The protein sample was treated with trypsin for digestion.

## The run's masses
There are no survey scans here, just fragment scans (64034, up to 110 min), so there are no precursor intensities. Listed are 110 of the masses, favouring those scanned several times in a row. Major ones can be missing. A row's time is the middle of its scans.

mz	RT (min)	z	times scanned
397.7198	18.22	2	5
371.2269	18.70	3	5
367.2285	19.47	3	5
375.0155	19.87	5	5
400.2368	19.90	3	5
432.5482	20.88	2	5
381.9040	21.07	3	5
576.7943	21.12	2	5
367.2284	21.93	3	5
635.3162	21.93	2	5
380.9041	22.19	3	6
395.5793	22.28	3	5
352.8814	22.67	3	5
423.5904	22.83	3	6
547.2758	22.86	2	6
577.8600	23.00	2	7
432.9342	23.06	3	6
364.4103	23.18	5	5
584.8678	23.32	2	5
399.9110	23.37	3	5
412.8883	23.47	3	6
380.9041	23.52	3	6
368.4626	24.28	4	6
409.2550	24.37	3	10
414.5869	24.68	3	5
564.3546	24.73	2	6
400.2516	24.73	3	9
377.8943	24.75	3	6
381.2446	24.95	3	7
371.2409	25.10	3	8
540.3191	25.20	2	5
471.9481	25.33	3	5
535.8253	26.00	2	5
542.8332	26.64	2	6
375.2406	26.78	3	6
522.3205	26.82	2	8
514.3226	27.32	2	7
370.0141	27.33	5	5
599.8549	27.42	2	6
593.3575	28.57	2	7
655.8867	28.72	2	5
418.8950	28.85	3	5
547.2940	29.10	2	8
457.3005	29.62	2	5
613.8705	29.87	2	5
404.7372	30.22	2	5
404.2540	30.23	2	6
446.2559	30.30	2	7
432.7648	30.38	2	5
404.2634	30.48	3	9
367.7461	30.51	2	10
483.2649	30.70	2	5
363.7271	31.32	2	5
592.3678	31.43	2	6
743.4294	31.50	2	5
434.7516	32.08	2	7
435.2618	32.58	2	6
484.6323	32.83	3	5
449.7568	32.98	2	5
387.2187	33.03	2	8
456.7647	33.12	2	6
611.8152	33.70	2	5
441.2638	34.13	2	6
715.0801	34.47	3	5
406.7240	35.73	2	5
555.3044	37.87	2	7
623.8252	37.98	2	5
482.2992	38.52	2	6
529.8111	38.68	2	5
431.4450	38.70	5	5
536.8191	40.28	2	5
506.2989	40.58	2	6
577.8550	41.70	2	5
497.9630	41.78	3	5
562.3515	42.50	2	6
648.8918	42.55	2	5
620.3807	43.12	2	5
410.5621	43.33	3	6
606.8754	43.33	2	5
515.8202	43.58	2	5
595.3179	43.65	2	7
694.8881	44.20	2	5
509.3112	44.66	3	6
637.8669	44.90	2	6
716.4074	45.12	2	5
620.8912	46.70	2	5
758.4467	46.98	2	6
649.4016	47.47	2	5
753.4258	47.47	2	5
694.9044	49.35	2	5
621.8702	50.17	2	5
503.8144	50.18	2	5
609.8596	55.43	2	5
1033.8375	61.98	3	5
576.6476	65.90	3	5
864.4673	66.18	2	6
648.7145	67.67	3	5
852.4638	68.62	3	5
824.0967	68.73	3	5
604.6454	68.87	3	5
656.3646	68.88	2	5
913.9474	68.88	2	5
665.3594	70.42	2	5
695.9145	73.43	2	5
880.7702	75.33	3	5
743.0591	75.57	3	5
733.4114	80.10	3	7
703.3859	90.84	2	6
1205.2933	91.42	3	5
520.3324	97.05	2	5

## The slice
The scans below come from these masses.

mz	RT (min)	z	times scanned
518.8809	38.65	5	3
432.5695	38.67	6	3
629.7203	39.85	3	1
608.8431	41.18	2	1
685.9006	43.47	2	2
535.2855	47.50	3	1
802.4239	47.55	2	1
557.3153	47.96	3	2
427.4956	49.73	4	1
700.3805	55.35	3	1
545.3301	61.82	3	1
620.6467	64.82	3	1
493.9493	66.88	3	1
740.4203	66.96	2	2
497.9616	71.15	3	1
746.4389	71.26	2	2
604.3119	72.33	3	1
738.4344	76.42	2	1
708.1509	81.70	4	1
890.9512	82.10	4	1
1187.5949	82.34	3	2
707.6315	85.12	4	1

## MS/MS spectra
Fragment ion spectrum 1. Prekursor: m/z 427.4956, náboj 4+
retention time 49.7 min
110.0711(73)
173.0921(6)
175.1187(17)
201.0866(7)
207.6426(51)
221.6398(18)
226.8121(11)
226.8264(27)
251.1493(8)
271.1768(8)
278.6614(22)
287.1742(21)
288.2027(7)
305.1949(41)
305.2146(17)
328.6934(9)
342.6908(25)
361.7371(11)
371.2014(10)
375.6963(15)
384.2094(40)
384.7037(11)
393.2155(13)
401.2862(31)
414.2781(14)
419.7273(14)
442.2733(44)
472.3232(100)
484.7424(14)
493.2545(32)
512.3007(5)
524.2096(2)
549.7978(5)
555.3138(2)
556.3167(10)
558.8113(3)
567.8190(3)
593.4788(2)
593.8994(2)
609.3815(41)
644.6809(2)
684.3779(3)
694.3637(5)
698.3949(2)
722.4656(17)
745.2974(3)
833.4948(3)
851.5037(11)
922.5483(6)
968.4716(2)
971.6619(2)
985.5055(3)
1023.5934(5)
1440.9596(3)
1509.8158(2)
Sequence: (tmtpro)-HNQTAELHALLR (99%)
Peak identities: 472.3232 = y4+; 110.0711 = H immonium; 442.2733 = b1+; 609.3815 = y5+; 305.1949 = y5++; 384.2094 = b4-H2O++; 493.2545 = b6++; 401.2862 = y3+; 342.6908 = b3++; 278.6614 = b2++; 221.6398 = b1++; 722.4656 = y6+; 175.1187 = y1+; 305.2146 = whole tag; 419.7273 = b5-H2O++; 414.2781 = a1+; 484.7424 = b6-NH3++; 393.2155 = b4++; 384.7037 = b4-NH3++; 851.5037 = y7+; 361.7371 = y6++; 556.3167 = b2+; 271.1768 = y2-NH3+; 251.1493 = LH internal; 288.2027 = y2+; 201.0866 = AE internal; 922.5483 = y8+; 173.0921 = TA internal; 1023.5934 = y9+; 512.3007 = y9++; 549.7978 = b7++; 684.3779 = b3+; 985.5055 = b6+; 833.4948 = y7-H2O+; 567.8190 = y10-NH3++; 968.4716 = b6-NH3+

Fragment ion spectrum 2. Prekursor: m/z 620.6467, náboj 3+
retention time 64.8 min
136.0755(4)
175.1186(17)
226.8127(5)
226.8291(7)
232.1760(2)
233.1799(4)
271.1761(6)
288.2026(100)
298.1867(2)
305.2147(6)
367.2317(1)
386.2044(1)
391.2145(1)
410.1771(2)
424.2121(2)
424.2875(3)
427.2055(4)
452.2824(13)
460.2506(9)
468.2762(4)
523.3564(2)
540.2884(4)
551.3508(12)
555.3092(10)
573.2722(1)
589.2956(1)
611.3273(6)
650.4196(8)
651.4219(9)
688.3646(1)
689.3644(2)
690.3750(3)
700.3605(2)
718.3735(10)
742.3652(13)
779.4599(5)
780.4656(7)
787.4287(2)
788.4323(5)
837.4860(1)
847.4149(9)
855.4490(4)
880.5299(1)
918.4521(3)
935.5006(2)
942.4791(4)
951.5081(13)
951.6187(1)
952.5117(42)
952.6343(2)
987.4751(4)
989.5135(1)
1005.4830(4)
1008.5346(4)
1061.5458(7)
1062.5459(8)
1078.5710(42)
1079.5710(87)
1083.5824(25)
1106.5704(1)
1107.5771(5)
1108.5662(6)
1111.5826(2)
Sequence: (tmtpro)-YSYEASLMALHDR (99%)
Peak identities: 175.1186 = y1+; 742.3652 = y6+; 555.3092 = b2+; 718.3735 = b3+; 847.4149 = b4+; 611.3273 = y5+; 305.2147 = whole tag; 1005.4830 = b6+; 427.2055 = y3+; 987.4751 = b6-H2O+; 540.2884 = y4+; 136.0755 = Y immonium; 942.4791 = y8+; 468.2762 = b1+; 855.4490 = y7+; 918.4521 = b5+; 690.3750 = a3+; 410.1771 = y3-NH3+; 700.3605 = b3-H2O+
Likely co-fragmented peptide: (tmtpro)-FVVEGDLR, charge 2, m/z 619.86; its peaks: 288.2026 = y2+; 460.2506 = y4+; 551.3508 = b2+; 589.2956 = y5+; 650.4196 = b3+; 688.3646 = y6+; 779.4599 = b4+; 787.4287 = y7+; 951.5081 = b6+

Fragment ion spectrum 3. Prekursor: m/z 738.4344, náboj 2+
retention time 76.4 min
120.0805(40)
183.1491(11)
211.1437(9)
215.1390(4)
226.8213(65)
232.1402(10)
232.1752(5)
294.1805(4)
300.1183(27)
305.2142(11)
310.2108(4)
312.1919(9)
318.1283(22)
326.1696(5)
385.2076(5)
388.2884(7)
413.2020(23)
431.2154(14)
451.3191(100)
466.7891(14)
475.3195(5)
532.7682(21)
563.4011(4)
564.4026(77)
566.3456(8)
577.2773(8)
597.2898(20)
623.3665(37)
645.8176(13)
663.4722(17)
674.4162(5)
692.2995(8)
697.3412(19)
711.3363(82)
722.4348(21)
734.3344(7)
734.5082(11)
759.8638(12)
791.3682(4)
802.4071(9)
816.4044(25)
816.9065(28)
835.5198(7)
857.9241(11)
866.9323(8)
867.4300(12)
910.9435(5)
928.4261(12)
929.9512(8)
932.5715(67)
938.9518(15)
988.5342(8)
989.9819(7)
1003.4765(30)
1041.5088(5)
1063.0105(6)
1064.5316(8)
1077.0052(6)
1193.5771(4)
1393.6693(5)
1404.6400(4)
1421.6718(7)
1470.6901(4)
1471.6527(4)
Sequence: SETLLPLVGDK(tmtpro) (99%)
Peak identities: 451.3191 = y1+; 932.5715 = y6+; 623.3665 = y3+; 300.1183 = b3-H2O+; 413.2020 = b4-H2O+; 318.1283 = b3+; 722.4348 = y4+; 466.7891 = y6++; 431.2154 = b4+; 305.2142 = whole tag; 566.3456 = y2+; 835.5198 = y5+; 385.2076 = LVGD internal; 310.2108 = PLV internal

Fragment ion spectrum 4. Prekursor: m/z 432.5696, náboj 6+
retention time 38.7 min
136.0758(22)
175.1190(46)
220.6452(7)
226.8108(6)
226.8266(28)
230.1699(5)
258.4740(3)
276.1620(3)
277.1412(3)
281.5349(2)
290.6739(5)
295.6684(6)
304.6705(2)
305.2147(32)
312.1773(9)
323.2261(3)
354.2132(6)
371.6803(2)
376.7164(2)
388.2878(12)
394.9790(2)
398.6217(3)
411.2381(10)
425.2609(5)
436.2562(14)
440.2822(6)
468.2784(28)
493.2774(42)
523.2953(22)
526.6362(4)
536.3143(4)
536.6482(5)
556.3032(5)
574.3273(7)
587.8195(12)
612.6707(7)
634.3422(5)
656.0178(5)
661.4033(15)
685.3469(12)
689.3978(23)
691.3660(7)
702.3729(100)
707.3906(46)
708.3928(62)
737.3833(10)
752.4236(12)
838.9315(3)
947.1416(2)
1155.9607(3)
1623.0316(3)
Sequence: (tmtpro)-YTGEDNK(tmtpro)EHRPVMLHR (99%)
Peak identities: 175.1190 = y1+; 305.2147 = whole tag; 468.2784 = b1+; 523.2953 = y8++; 136.0758 = Y immonium; 752.4236 = y6+; 587.8195 = y9++; 737.3833 = b4-H2O+; 312.1773 = y2+; 612.6707 = y12+++; 574.3273 = y11+++; 440.2822 = a1+; 425.2609 = y3+; 536.6482 = y10+++ isotope; 556.3032 = y4+; 536.3143 = y10+++; 376.7164 = y6++

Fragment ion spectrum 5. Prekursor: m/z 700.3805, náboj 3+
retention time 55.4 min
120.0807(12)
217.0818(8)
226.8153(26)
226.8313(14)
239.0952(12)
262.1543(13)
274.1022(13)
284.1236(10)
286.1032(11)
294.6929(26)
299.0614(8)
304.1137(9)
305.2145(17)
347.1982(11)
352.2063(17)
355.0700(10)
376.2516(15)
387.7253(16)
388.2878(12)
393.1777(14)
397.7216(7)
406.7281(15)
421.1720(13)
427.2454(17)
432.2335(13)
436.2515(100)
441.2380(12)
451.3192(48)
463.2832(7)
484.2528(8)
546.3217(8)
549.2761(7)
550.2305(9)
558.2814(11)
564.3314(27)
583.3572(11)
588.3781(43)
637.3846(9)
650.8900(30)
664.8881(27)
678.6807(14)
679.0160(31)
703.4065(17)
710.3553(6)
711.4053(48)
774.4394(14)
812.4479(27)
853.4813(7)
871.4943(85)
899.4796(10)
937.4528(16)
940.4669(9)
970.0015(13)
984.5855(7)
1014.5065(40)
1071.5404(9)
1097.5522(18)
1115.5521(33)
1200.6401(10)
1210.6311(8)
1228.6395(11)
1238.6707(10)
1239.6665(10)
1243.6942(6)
Sequence: (tmtpro)-ASTFTSDTLPADHK(tmtpro) (99%)
Peak identities: 436.2515 = y5++; 871.4943 = y5+; 711.4053 = b4+; 451.3192 = y1+; 588.3781 = y2+; 1014.5065 = b7+; 1115.5521 = b8+; 812.4479 = b5+; 564.3314 = b3+; 294.6929 = y2++; 1097.5522 = b8-H2O+; 427.2454 = y5-H2O++; 352.2063 = y3++; 703.4065 = y3+; 305.2145 = whole tag; 387.7253 = y4++; 376.2516 = b1+; 774.4394 = y4+; 120.0807 = F immonium; 1228.6395 = b9+; 286.1032 = TSD-H2O internal; 899.4796 = b6+; 284.1236 = PAD internal; 1200.6401 = a9+; 304.1137 = TSD internal; 546.3217 = b3-H2O+; 217.0818 = DT internal; 1210.6311 = b9-H2O+; 853.4813 = y5-H2O+; 463.2832 = b2+; 984.5855 = y6+

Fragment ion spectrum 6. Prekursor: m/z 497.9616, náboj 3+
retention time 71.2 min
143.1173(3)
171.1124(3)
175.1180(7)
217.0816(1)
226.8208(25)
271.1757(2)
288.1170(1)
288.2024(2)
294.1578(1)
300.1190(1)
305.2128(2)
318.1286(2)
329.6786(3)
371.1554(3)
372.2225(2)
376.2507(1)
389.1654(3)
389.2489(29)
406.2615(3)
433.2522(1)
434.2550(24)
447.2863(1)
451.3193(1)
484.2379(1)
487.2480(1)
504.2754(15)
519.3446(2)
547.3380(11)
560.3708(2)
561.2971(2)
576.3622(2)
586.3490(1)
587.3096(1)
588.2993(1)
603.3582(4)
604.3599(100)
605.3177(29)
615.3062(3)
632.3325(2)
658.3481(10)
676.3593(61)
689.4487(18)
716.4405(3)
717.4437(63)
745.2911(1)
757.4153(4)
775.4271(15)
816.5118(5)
Sequence: (tmtpro)-ELGLVATDTLR (99%)
Peak identities: 604.3599 = b3+; 717.4437 = b4+; 676.3593 = y6+; 389.2489 = y3+; 605.3177 = y5+; 434.2550 = b1+; 689.4487 = a4+; 775.4271 = y7+; 504.2754 = y4+; 547.3380 = b2+; 658.3481 = y6-H2O+; 175.1180 = y1+; 816.5118 = b5+; 757.4153 = y7-H2O+; 406.2615 = a1+; 171.1124 = LG internal; 143.1173 = LG-CO internal; 329.6786 = y6-H2O++; 389.1654 = ATDT internal; 372.2225 = y3-NH3+; 288.2024 = y2+; 305.2128 = whole tag; 271.1757 = y2-NH3+; 576.3622 = a3+; 519.3446 = a2+; 318.1286 = TDT internal; 288.1170 = ATD internal; 487.2480 = y4-NH3+; 586.3490 = b3-H2O+; 217.0816 = TD internal; 300.1190 = TDT-H2O internal; 588.2993 = y5-NH3+; 294.1578 = y5-H2O++; 587.3096 = y5-H2O+

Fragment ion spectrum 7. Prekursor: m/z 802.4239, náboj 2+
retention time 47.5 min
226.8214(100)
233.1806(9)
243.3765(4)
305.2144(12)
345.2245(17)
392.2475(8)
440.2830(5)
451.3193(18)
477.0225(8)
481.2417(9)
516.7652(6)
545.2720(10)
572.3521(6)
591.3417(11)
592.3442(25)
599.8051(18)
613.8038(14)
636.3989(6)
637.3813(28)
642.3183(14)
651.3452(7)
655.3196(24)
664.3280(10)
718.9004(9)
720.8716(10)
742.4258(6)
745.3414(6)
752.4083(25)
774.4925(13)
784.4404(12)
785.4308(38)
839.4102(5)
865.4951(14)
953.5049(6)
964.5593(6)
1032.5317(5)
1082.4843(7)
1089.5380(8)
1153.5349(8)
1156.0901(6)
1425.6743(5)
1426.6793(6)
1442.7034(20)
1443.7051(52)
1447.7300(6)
Sequence: (tmtpro)-SMQGMENAK(tmtpro) (90%)
Peak identities: 451.3193 = y1+; 305.2144 = whole tag; 392.2475 = b1+; 1153.5349 = b8+; 651.3452 = b3+; 1082.4843 = b7+; 636.3989 = y3+; 953.5049 = y6+; 839.4102 = b5+

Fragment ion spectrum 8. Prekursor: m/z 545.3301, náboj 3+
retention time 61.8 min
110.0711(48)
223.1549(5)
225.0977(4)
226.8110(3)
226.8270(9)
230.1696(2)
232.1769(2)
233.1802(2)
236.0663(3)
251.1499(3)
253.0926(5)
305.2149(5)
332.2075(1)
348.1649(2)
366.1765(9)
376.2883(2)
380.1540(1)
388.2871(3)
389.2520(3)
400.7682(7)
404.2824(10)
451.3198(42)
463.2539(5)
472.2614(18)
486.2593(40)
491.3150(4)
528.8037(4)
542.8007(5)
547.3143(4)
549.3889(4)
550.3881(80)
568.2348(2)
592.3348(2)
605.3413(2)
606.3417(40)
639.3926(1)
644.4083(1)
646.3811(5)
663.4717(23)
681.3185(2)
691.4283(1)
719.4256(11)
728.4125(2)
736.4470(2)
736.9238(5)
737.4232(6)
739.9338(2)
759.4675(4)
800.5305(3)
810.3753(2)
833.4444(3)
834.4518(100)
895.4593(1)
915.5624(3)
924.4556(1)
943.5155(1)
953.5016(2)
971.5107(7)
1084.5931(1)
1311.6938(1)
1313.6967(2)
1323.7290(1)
Sequence: (tmtpro)-VSDIDHIVK(tmtpro) (99%)
Peak identities: 834.4518 = b5+; 550.3881 = y2+; 110.0711 = H immonium; 451.3198 = y1+; 606.3417 = b3+; 486.2593 = b6++; 663.4717 = y3+; 719.4256 = b4+; 404.2824 = b1+; 366.1765 = IDH internal; 400.7682 = y4++; 971.5107 = b6+; 305.2149 = whole tag; 223.1549 = HI-CO internal; 253.0926 = DH internal; 542.8007 = b7++; 225.0977 = DH-CO internal; 491.3150 = b2+; 800.5305 = y4+; 915.5624 = y5+; 251.1499 = HI internal; 953.5016 = b6-H2O+; 592.3348 = b8++; 376.2883 = a1+; 1084.5931 = b7+; 943.5155 = a6+; 691.4283 = a4+

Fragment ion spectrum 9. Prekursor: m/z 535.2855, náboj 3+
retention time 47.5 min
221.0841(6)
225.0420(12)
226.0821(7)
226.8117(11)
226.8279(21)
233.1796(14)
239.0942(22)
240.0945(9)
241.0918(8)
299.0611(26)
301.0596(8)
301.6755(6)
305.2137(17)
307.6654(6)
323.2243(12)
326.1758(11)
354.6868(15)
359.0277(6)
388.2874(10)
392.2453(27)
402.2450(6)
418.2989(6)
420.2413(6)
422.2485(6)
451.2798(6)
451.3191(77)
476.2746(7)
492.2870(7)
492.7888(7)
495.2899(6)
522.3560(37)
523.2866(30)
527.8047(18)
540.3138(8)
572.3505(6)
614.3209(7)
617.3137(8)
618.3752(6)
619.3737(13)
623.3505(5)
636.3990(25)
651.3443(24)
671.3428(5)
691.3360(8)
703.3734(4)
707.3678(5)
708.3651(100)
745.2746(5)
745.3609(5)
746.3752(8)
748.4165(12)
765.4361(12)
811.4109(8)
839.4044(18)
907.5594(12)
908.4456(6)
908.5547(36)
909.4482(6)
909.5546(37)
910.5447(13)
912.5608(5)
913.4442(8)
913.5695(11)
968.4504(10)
Same neutral mass as scan 7, at another charge and at about the same time. The peaks in common include that scan's b1+, b3+, b5+, y1+ and y3+.
Sequence: (tmtpro)-SMQGMENAK(tmtpro) (99%)
Peak identities: 708.3651 = b4+; 451.3191 = y1+; 522.3560 = y2+; 523.2866 = b2+; 392.2453 = b1+; 636.3990 = y3+; 651.3443 = b3+; 839.4044 = b5+; 305.2137 = whole tag; 619.3737 = y3-NH3+; 748.4165 = y4-NH3+; 765.4361 = y4+; 968.4504 = b6+; 691.3360 = b4-NH3+; 811.4109 = a5+; 495.2899 = a2+; 623.3505 = a3+

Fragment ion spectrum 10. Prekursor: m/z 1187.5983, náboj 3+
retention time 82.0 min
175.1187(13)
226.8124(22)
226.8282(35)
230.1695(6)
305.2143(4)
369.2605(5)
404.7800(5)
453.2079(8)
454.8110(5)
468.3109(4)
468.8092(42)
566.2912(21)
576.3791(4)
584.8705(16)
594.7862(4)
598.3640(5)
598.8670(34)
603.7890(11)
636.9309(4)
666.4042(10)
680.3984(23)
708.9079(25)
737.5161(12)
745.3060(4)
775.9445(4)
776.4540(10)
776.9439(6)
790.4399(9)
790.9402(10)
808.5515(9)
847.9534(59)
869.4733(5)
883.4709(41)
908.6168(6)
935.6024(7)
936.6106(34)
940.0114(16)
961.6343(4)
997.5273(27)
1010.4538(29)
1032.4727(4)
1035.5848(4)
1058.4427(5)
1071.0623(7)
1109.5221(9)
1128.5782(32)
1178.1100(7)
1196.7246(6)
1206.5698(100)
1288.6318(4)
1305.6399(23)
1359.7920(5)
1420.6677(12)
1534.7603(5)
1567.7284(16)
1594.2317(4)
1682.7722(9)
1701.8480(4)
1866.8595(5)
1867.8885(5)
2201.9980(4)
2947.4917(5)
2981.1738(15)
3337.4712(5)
Sequence: (tmtpro)-K(tmtpro)AQPYYGYDALDFDVPVGTNGDIYDR (99%)
Peak identities: 1206.5698 = y11+; 847.9534 = b9++; 468.8092 = b3++; 883.4709 = b10++; 598.8670 = b5++; 936.6106 = b3+; 1128.5782 = b14++; 1010.4538 = y9+; 997.5273 = b12++; 708.9079 = b7++; 1305.6399 = y12+; 680.3984 = b6++; 566.2912 = y4+; 940.0114 = b11++; 1567.7284 = y14+; 175.1187 = y1+; 737.5161 = b1+; 1420.6677 = y13+; 603.7890 = y11++; 790.9402 = b8++ isotope; 790.4399 = b8++; 808.5515 = b2+; 1109.5221 = y10+; 1682.7722 = y15+; 453.2079 = y3+; 1178.1100 = b15++; 1071.0623 = b13++; 908.6168 = a3+; 1196.7246 = b5+; 1359.7920 = b6+; 404.7800 = b2++; 369.2605 = b1++; 2201.9980 = y20+; 305.2143 = whole tag; 594.7862 = y11-H2O++

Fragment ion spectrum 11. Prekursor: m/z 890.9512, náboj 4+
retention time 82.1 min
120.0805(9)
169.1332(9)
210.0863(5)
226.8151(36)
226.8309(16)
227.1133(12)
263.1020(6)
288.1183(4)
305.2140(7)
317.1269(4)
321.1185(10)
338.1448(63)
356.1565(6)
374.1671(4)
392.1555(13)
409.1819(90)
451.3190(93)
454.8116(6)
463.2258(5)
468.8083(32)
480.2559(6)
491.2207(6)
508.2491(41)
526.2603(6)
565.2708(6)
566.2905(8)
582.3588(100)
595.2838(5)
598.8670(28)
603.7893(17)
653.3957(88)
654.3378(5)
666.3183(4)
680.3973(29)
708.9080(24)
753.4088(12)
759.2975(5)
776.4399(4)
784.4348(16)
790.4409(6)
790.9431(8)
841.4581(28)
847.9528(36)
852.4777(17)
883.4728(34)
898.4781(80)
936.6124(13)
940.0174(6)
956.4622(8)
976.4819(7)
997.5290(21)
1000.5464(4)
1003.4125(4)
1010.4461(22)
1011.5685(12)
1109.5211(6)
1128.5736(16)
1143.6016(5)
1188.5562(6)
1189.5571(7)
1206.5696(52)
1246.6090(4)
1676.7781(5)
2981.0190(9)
The same neutral mass as scan 10, at another charge and at about the same time. The peaks in common include that scan's b11++, b12++, b14++, y4+, y9+, y10+, y11+ and y11++.
Sequence: (tmtpro)-K(tmtpro)AQPYYGYDALDFDVPVGTNGDIYDR (99%)
Peak identities: 1206.5696 = y11+; 847.9528 = b9++; 883.4728 = b10++; 468.8083 = b3++; 680.3973 = b6++; 598.8670 = b5++; 708.9080 = b7++; 1010.4461 = y9+; 997.5290 = b12++; 603.7893 = y11++; 1128.5736 = b14++; 936.6124 = b3+; 120.0805 = F immonium; 566.2905 = y4+; 790.9431 = b8++ isotope; 1189.5571 = y11-NH3+; 305.2140 = whole tag; 940.0174 = b11++; 790.4409 = b8++; 1188.5562 = y11-H2O+; 1109.5211 = y10+; 526.2603 = PVGTNG internal; 759.2975 = PYYGYD internal

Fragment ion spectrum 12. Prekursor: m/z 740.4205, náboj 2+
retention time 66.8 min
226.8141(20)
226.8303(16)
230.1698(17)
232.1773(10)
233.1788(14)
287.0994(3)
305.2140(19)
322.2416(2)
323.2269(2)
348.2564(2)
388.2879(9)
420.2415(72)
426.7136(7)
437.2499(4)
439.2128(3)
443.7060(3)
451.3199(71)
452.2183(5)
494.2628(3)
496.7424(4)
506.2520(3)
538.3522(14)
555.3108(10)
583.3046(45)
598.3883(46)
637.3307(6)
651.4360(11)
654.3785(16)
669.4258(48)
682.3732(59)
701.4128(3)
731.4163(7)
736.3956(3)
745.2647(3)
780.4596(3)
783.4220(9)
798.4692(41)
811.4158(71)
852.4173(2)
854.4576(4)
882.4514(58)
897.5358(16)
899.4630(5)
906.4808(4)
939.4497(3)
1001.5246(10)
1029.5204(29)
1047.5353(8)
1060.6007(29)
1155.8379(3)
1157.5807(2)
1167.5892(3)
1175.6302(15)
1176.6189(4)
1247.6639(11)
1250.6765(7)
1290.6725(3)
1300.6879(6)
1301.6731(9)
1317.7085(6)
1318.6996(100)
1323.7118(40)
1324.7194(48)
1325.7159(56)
Sequence: (tmtpro)-DYVEAFK(tmtpro) (99%)
Peak identities: 420.2415 = b1+; 451.3199 = y1+; 811.4158 = b4+; 682.3732 = b3+; 882.4514 = b5+; 669.4258 = y3+; 598.3883 = y2+; 583.3046 = b2+; 798.4692 = y4+; 1029.5204 = b6+; 1060.6007 = y6+; 305.2140 = whole tag; 654.3785 = a3+; 897.5358 = y5+; 555.3108 = a2+; 1001.5246 = a6+; 783.4220 = a4+; 731.4163 = precursor-H2O++; 854.4576 = a5+; 780.4596 = y4-H2O+

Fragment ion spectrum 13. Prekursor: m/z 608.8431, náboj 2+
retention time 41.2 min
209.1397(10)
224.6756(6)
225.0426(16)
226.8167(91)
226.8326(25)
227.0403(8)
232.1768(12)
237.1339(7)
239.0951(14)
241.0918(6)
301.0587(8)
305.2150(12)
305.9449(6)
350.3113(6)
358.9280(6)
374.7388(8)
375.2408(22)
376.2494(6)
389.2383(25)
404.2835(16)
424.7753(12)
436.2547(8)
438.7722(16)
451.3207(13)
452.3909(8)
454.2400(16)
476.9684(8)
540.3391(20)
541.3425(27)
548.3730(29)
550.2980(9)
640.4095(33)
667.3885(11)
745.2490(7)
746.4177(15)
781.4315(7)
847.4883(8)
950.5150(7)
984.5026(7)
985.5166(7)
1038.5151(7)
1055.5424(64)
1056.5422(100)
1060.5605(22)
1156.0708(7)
Sequence: (tmtpro)-MNPVPAQR (50%)
Peak identities: 454.2400 = y4-NH3+; 746.4177 = b4+; 305.2150 = whole tag; 667.3885 = y6+; 550.2980 = b2+; 436.2547 = b1+; 781.4315 = y7+

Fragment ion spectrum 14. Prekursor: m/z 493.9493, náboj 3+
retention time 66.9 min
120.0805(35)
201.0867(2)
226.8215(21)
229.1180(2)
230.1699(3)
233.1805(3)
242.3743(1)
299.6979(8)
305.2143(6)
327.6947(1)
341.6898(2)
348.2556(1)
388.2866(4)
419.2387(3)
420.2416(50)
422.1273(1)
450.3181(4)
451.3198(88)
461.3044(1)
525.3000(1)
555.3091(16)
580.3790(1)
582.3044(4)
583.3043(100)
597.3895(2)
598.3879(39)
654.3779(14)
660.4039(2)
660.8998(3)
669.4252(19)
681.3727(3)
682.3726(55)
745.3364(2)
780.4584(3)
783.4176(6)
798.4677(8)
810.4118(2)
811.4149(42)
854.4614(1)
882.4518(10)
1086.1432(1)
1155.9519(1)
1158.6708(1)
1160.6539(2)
The same neutral mass as scan 12, at another charge and at about the same time. Recurring here: that scan's b2+, b3+, b4+, b5+, y1+, y2+, y3+ and y4+.
Sequence: (tmtpro)-DYVEAFK(tmtpro) (99%)
Peak identities: 583.3043 = b2+; 451.3198 = y1+; 682.3726 = b3+; 420.2416 = b1+; 811.4149 = b4+; 598.3879 = y2+; 120.0805 = F immonium; 669.4252 = y3+; 555.3091 = a2+; 654.3779 = a3+; 882.4518 = b5+; 299.6979 = y2++; 798.4677 = y4+; 305.2143 = whole tag; 783.4176 = a4+; 780.4584 = y4-H2O+; 229.1180 = VE internal; 201.0867 = EA internal; 854.4614 = a5+; 580.3790 = y2-H2O+

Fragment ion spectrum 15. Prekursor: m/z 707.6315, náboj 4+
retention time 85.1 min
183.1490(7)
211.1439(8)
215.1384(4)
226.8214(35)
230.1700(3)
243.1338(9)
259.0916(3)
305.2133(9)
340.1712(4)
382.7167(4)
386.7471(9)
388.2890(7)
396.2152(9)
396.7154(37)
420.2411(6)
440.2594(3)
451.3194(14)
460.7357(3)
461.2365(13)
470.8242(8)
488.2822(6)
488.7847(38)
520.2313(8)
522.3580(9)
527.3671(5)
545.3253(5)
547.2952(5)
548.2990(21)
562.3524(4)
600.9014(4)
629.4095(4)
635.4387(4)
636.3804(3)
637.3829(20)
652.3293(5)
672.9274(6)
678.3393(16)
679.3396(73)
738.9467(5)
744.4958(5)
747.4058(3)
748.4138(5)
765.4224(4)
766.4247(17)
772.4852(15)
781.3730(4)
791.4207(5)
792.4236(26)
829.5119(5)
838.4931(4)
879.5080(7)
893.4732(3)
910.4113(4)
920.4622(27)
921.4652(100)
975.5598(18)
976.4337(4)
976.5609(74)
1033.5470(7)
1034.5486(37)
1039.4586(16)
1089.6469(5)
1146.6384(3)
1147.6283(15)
Sequence: (tmtpro)-SMEEEEIAEMSGFLGK(tmtpro)K(tmtpro) (90%)
Peak identities: 1039.4586 = b6+; 451.3194 = y1+; 305.2133 = whole tag; 470.8242 = y3++; 672.9274 = y7++; 652.3293 = b3+; 527.3671 = y4++; 629.4095 = y6++; 910.4113 = b5+; 781.3730 = b4+; 600.9014 = y5++; 838.4931 = y10++
Likely co-fragmented peptide: (tmtpro)-DQMIEILPLEK(tmtpro)GE, charge 3, m/z 708.40; its peaks: 548.2990 = b2+; 637.3829 = y3+; 679.3396 = b3+; 766.4247 = y4+; 792.4236 = b4+; 879.5080 = y5+; 921.4652 = b5+; 976.5609 = y6+; 1034.5486 = b6+; 1089.6469 = y7+; 1147.6283 = b7+

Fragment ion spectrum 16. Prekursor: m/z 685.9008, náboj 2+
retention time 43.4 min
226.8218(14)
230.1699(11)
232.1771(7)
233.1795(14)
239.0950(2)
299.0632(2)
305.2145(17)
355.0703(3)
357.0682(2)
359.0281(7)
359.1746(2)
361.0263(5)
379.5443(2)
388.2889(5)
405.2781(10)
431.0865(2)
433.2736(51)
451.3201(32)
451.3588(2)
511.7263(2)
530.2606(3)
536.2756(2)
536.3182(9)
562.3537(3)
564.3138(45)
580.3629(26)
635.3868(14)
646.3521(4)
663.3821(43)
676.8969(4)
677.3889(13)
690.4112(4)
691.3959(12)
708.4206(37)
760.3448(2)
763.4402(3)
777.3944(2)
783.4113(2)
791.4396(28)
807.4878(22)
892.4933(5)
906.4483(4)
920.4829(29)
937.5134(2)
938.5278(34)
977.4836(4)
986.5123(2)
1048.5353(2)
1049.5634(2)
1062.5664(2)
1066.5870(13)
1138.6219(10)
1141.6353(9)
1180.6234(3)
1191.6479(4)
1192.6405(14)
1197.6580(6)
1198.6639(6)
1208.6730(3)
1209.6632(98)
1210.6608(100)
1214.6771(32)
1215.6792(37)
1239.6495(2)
Sequence: (tmtpro)-QMLDAGK(tmtpro) (30%)
Peak identities: 433.2736 = b1+; 564.3138 = b2+; 938.5278 = y6+; 451.3201 = y1+; 920.4829 = b6+; 807.4878 = y5+; 305.2145 = whole tag; 405.2781 = a1+; 536.3182 = a2+; 892.4933 = a6+; 676.8969 = precursor-H2O++; 562.3537 = y3-NH3+

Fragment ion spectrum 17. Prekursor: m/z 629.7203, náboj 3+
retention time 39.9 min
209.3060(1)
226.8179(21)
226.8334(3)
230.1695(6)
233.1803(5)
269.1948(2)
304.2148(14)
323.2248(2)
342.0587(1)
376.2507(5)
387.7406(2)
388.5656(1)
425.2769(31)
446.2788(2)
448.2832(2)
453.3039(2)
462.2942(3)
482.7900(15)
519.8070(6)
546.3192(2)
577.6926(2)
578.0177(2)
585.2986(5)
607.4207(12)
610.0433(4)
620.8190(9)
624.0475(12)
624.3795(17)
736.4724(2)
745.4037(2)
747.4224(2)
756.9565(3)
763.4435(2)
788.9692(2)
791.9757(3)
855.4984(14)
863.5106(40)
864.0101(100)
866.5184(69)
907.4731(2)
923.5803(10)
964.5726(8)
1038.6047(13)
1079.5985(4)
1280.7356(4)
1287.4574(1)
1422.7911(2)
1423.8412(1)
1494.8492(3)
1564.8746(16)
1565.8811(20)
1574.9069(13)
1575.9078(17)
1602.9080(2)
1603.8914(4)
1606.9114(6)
Sequence: (tmtpro)-AK(tmtpro)DDIEK(tmtpro)R (75%) / (tmtpro)-AK(tmtpro)DDLEK(tmtpro)R (25%)
Peak identities for the leading candidate: 425.2769 = y4++; 624.3795 = precursor-NH3+++ isotope; 482.7900 = y5++; 304.2148 = y2++; 1038.6047 = b4+; 607.4207 = y2+; 624.0475 = precursor-NH3+++; 923.5803 = b3+; 964.5726 = y5+; 519.8070 = b4++; 376.2507 = b1+; 1280.7356 = b6+; 1079.5985 = y6+; 462.2942 = b3++

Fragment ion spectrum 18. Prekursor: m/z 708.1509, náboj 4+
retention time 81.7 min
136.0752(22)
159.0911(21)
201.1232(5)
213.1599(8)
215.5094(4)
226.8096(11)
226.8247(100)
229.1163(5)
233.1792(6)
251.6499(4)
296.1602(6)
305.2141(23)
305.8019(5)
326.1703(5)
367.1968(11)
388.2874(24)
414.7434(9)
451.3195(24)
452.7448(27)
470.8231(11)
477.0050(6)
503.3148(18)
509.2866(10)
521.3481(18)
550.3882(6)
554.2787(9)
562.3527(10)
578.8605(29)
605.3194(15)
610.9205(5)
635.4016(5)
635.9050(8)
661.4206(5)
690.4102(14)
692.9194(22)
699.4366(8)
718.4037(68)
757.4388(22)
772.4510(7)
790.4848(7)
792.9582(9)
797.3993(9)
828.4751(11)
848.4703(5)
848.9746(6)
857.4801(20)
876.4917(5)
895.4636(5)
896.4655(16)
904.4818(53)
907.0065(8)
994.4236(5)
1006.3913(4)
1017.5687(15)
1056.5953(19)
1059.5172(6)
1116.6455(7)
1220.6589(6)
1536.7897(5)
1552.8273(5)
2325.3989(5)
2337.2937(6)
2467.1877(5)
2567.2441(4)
Sequence: (tmtpro)-ENGLWIVEAEDIDTGK(tmtpro)K(tmtpro) (99%)
Peak identities: 718.4037 = b4+; 904.4818 = b5+; 578.8605 = y5++; 451.3195 = y1+; 305.2141 = whole tag; 757.4388 = y8++; 692.9194 = y7++; 159.0911 = W immonium; 857.4801 = y10++; 1056.5953 = y13++; 521.3481 = y4++; 605.3194 = b3+; 1017.5687 = b6+; 690.4102 = a4+; 470.8231 = y3++; 792.9582 = y9++; 907.0065 = y11++; 213.1599 = IV internal; 635.9050 = y6++ isotope; 1116.6455 = b7+; 848.9746 = y10-NH3++; 848.4703 = y10-H2O++; 635.4016 = y6++; 229.1163 = VE internal; 876.4917 = a5+; 201.1232 = VE-CO internal

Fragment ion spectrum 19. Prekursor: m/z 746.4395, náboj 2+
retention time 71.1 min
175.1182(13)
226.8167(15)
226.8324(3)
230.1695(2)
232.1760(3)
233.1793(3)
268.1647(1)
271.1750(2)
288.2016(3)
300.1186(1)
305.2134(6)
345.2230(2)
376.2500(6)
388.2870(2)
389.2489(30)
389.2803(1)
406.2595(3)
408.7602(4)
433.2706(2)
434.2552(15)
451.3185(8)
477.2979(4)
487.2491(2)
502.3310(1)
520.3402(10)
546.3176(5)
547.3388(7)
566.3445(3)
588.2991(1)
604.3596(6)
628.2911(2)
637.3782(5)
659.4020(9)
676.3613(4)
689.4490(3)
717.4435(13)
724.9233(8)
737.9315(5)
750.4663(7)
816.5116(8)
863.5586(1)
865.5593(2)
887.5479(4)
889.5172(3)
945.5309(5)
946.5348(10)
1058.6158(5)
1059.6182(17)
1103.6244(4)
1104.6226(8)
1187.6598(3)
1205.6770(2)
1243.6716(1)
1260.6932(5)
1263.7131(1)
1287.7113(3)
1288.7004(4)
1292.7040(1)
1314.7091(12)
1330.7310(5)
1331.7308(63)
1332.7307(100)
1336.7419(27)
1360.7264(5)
Same neutral mass as scan 6, in a different charge state and at about the same time. Recurring here: scan 6's b2+, b3+, b4+, b5+, y1+, y2+, y3+ and y6+.
Sequence: (tmtpro)-ELGLVATDTLR (99%)
Peak identities: 389.2489 = y3+; 434.2552 = b1+; 717.4435 = b4+; 175.1182 = y1+; 816.5116 = b5+; 547.3388 = b2+; 604.3596 = b3+; 305.2134 = whole tag; 945.5309 = y9+; 1058.6158 = y10+; 887.5479 = b6+; 676.3613 = y6+; 1103.6244 = b8+; 288.2016 = y2+; 406.2595 = a1+; 689.4490 = a4+; 271.1750 = y2-NH3+; 487.2491 = y4-NH3+; 588.2991 = y5-NH3+

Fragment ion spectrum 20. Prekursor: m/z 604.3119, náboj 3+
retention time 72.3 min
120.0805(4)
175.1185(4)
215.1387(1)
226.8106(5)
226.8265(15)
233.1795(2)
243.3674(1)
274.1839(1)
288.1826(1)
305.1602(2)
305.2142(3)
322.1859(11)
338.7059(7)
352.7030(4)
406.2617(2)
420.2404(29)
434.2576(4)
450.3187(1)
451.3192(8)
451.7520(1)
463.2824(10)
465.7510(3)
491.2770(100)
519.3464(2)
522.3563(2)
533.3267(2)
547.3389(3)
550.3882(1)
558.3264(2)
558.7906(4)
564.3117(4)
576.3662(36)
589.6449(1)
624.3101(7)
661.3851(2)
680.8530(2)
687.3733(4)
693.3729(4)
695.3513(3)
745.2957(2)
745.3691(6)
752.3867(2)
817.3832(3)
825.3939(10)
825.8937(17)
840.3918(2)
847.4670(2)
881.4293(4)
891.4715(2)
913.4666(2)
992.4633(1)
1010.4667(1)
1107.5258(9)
Sequence: (tmtpro)-RNEPEWMLEFR (99%)
Peak identities: 322.1859 = y2+; 1107.5258 = y8+; 624.3101 = b7++; 745.3691 = b9++; 175.1185 = y1+; 120.0805 = F immonium; 881.4293 = y6+; 564.3117 = y4+; 352.7030 = b3++; 687.3733 = b3-NH3+; 558.7906 = b6++; 695.3513 = y5+; 305.2142 = whole tag; 465.7510 = b5++; 680.8530 = b8++; 913.4666 = b5-NH3+; 558.3264 = b2-NH3+; 305.1602 = y2-NH3+; 992.4633 = y7-H2O+; 288.1826 = b2++; 1010.4667 = y7+

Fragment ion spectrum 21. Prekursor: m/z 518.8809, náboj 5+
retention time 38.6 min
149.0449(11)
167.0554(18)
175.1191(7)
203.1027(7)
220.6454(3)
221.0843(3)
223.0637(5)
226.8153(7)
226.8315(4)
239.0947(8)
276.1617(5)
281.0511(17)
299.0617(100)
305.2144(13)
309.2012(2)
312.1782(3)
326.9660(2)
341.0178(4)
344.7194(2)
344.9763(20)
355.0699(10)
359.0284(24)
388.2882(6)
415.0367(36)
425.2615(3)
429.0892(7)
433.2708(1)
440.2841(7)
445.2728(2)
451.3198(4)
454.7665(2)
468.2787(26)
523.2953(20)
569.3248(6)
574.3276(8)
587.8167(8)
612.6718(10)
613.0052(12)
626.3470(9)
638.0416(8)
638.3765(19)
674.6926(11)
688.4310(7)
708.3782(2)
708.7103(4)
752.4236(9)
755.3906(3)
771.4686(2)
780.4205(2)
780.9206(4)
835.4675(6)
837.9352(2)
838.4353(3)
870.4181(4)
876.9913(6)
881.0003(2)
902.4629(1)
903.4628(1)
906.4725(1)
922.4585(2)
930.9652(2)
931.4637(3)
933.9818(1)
Same neutral mass as scan 4, in a different charge state and at about the same time. Shared peaks include scan 4's y1+, y2+, y3+, y6+, y8++, y9++, y11+++ and y12+++.
Sequence: (tmtpro)-YTGEDNK(tmtpro)EHRPVMLHR (99%)
Peak identities: 468.2787 = b1+; 523.2953 = y8++; 305.2144 = whole tag; 613.0052 = y12+++ isotope; 674.6926 = y14+++; 612.6718 = y12+++; 626.3470 = b3+; 752.4236 = y6+; 574.3276 = y11+++; 587.8167 = y9++; 175.1191 = y1+; 440.2841 = a1+; 569.3248 = b2+; 708.7103 = y15+++ isotope; 870.4181 = b5+; 312.1782 = y2+; 755.3906 = b4+; 425.2615 = y3+; 708.3782 = y15+++; 454.7665 = y7++

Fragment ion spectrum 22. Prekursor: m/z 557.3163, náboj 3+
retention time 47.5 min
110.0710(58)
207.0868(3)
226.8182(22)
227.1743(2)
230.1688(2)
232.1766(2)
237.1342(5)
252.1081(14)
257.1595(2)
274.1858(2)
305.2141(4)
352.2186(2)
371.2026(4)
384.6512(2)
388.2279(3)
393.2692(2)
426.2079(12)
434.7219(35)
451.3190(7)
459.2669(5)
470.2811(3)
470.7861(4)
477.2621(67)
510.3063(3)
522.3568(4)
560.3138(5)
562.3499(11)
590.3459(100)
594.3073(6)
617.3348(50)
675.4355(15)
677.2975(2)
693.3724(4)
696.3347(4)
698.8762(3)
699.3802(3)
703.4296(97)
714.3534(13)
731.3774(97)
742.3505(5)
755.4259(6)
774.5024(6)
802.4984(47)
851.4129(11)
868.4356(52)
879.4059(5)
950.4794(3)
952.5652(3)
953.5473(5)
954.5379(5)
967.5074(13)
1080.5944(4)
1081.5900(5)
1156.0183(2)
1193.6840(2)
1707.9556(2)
Sequence: (tmtpro)-GDLLVHNGTANVR (99%)
Peak identities: 590.3459 = b3+; 703.4296 = b4+; 731.3774 = y7+; 477.2621 = b2+; 110.0710 = H immonium; 868.4356 = y8+; 617.3348 = y6+; 802.4984 = b5+; 434.7219 = y8++; 675.4355 = a4+; 252.1081 = HN internal; 967.5074 = y9+; 714.3534 = y7-NH3+; 426.2079 = y8-NH3++; 562.3499 = a3+; 851.4129 = y8-NH3+; 774.5024 = a5+; 560.3138 = y5+; 1081.5900 = y10+ isotope; 459.2669 = y4+; 237.1342 = VH internal; 305.2141 = whole tag; 371.2026 = y3-NH3+; 1080.5944 = y10+; 470.7861 = b6++ isotope; 470.2811 = b6++; 699.3802 = b11++ isotope; 950.4794 = y9-NH3+; 388.2279 = y3+; 698.8762 = b11++; 257.1595 = y2-NH3+; 227.1743 = LL internal; 274.1858 = y2+

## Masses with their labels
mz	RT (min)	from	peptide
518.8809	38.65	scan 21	(tmtpro)-YTGEDNK(tmtpro)EHRPVMLHR
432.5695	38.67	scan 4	(tmtpro)-YTGEDNK(tmtpro)EHRPVMLHR
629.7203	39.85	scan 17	(tmtpro)-AK(tmtpro)DDIEK(tmtpro)R (I or L uncertain)
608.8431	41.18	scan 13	(tmtpro)-MNPVPAQR (uncertain)
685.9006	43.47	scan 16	(tmtpro)-QMLDAGK(tmtpro) (only a guess)
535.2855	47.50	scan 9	(tmtpro)-SMQGMENAK(tmtpro)
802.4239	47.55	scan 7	(tmtpro)-SMQGMENAK(tmtpro)
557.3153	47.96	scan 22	(tmtpro)-GDLLVHNGTANVR
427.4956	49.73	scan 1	(tmtpro)-HNQTAELHALLR
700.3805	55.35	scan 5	(tmtpro)-ASTFTSDTLPADHK(tmtpro)
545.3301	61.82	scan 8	(tmtpro)-VSDIDHIVK(tmtpro)
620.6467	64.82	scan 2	(tmtpro)-YSYEASLMALHDR
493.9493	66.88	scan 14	(tmtpro)-DYVEAFK(tmtpro)
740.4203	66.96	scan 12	(tmtpro)-DYVEAFK(tmtpro)
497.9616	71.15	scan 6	(tmtpro)-ELGLVATDTLR
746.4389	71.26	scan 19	(tmtpro)-ELGLVATDTLR
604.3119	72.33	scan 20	(tmtpro)-RNEPEWMLEFR
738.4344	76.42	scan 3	SETLLPLVGDK(tmtpro)
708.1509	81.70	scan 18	(tmtpro)-ENGLWIVEAEDIDTGK(tmtpro)K(tmtpro)
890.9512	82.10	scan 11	(tmtpro)-K(tmtpro)AQPYYGYDALDFDVPVGTNGDIYDR
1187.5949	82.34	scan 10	(tmtpro)-K(tmtpro)AQPYYGYDALDFDVPVGTNGDIYDR
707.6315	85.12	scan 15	(tmtpro)-SMEEEEIAEMSGFLGK(tmtpro)K(tmtpro)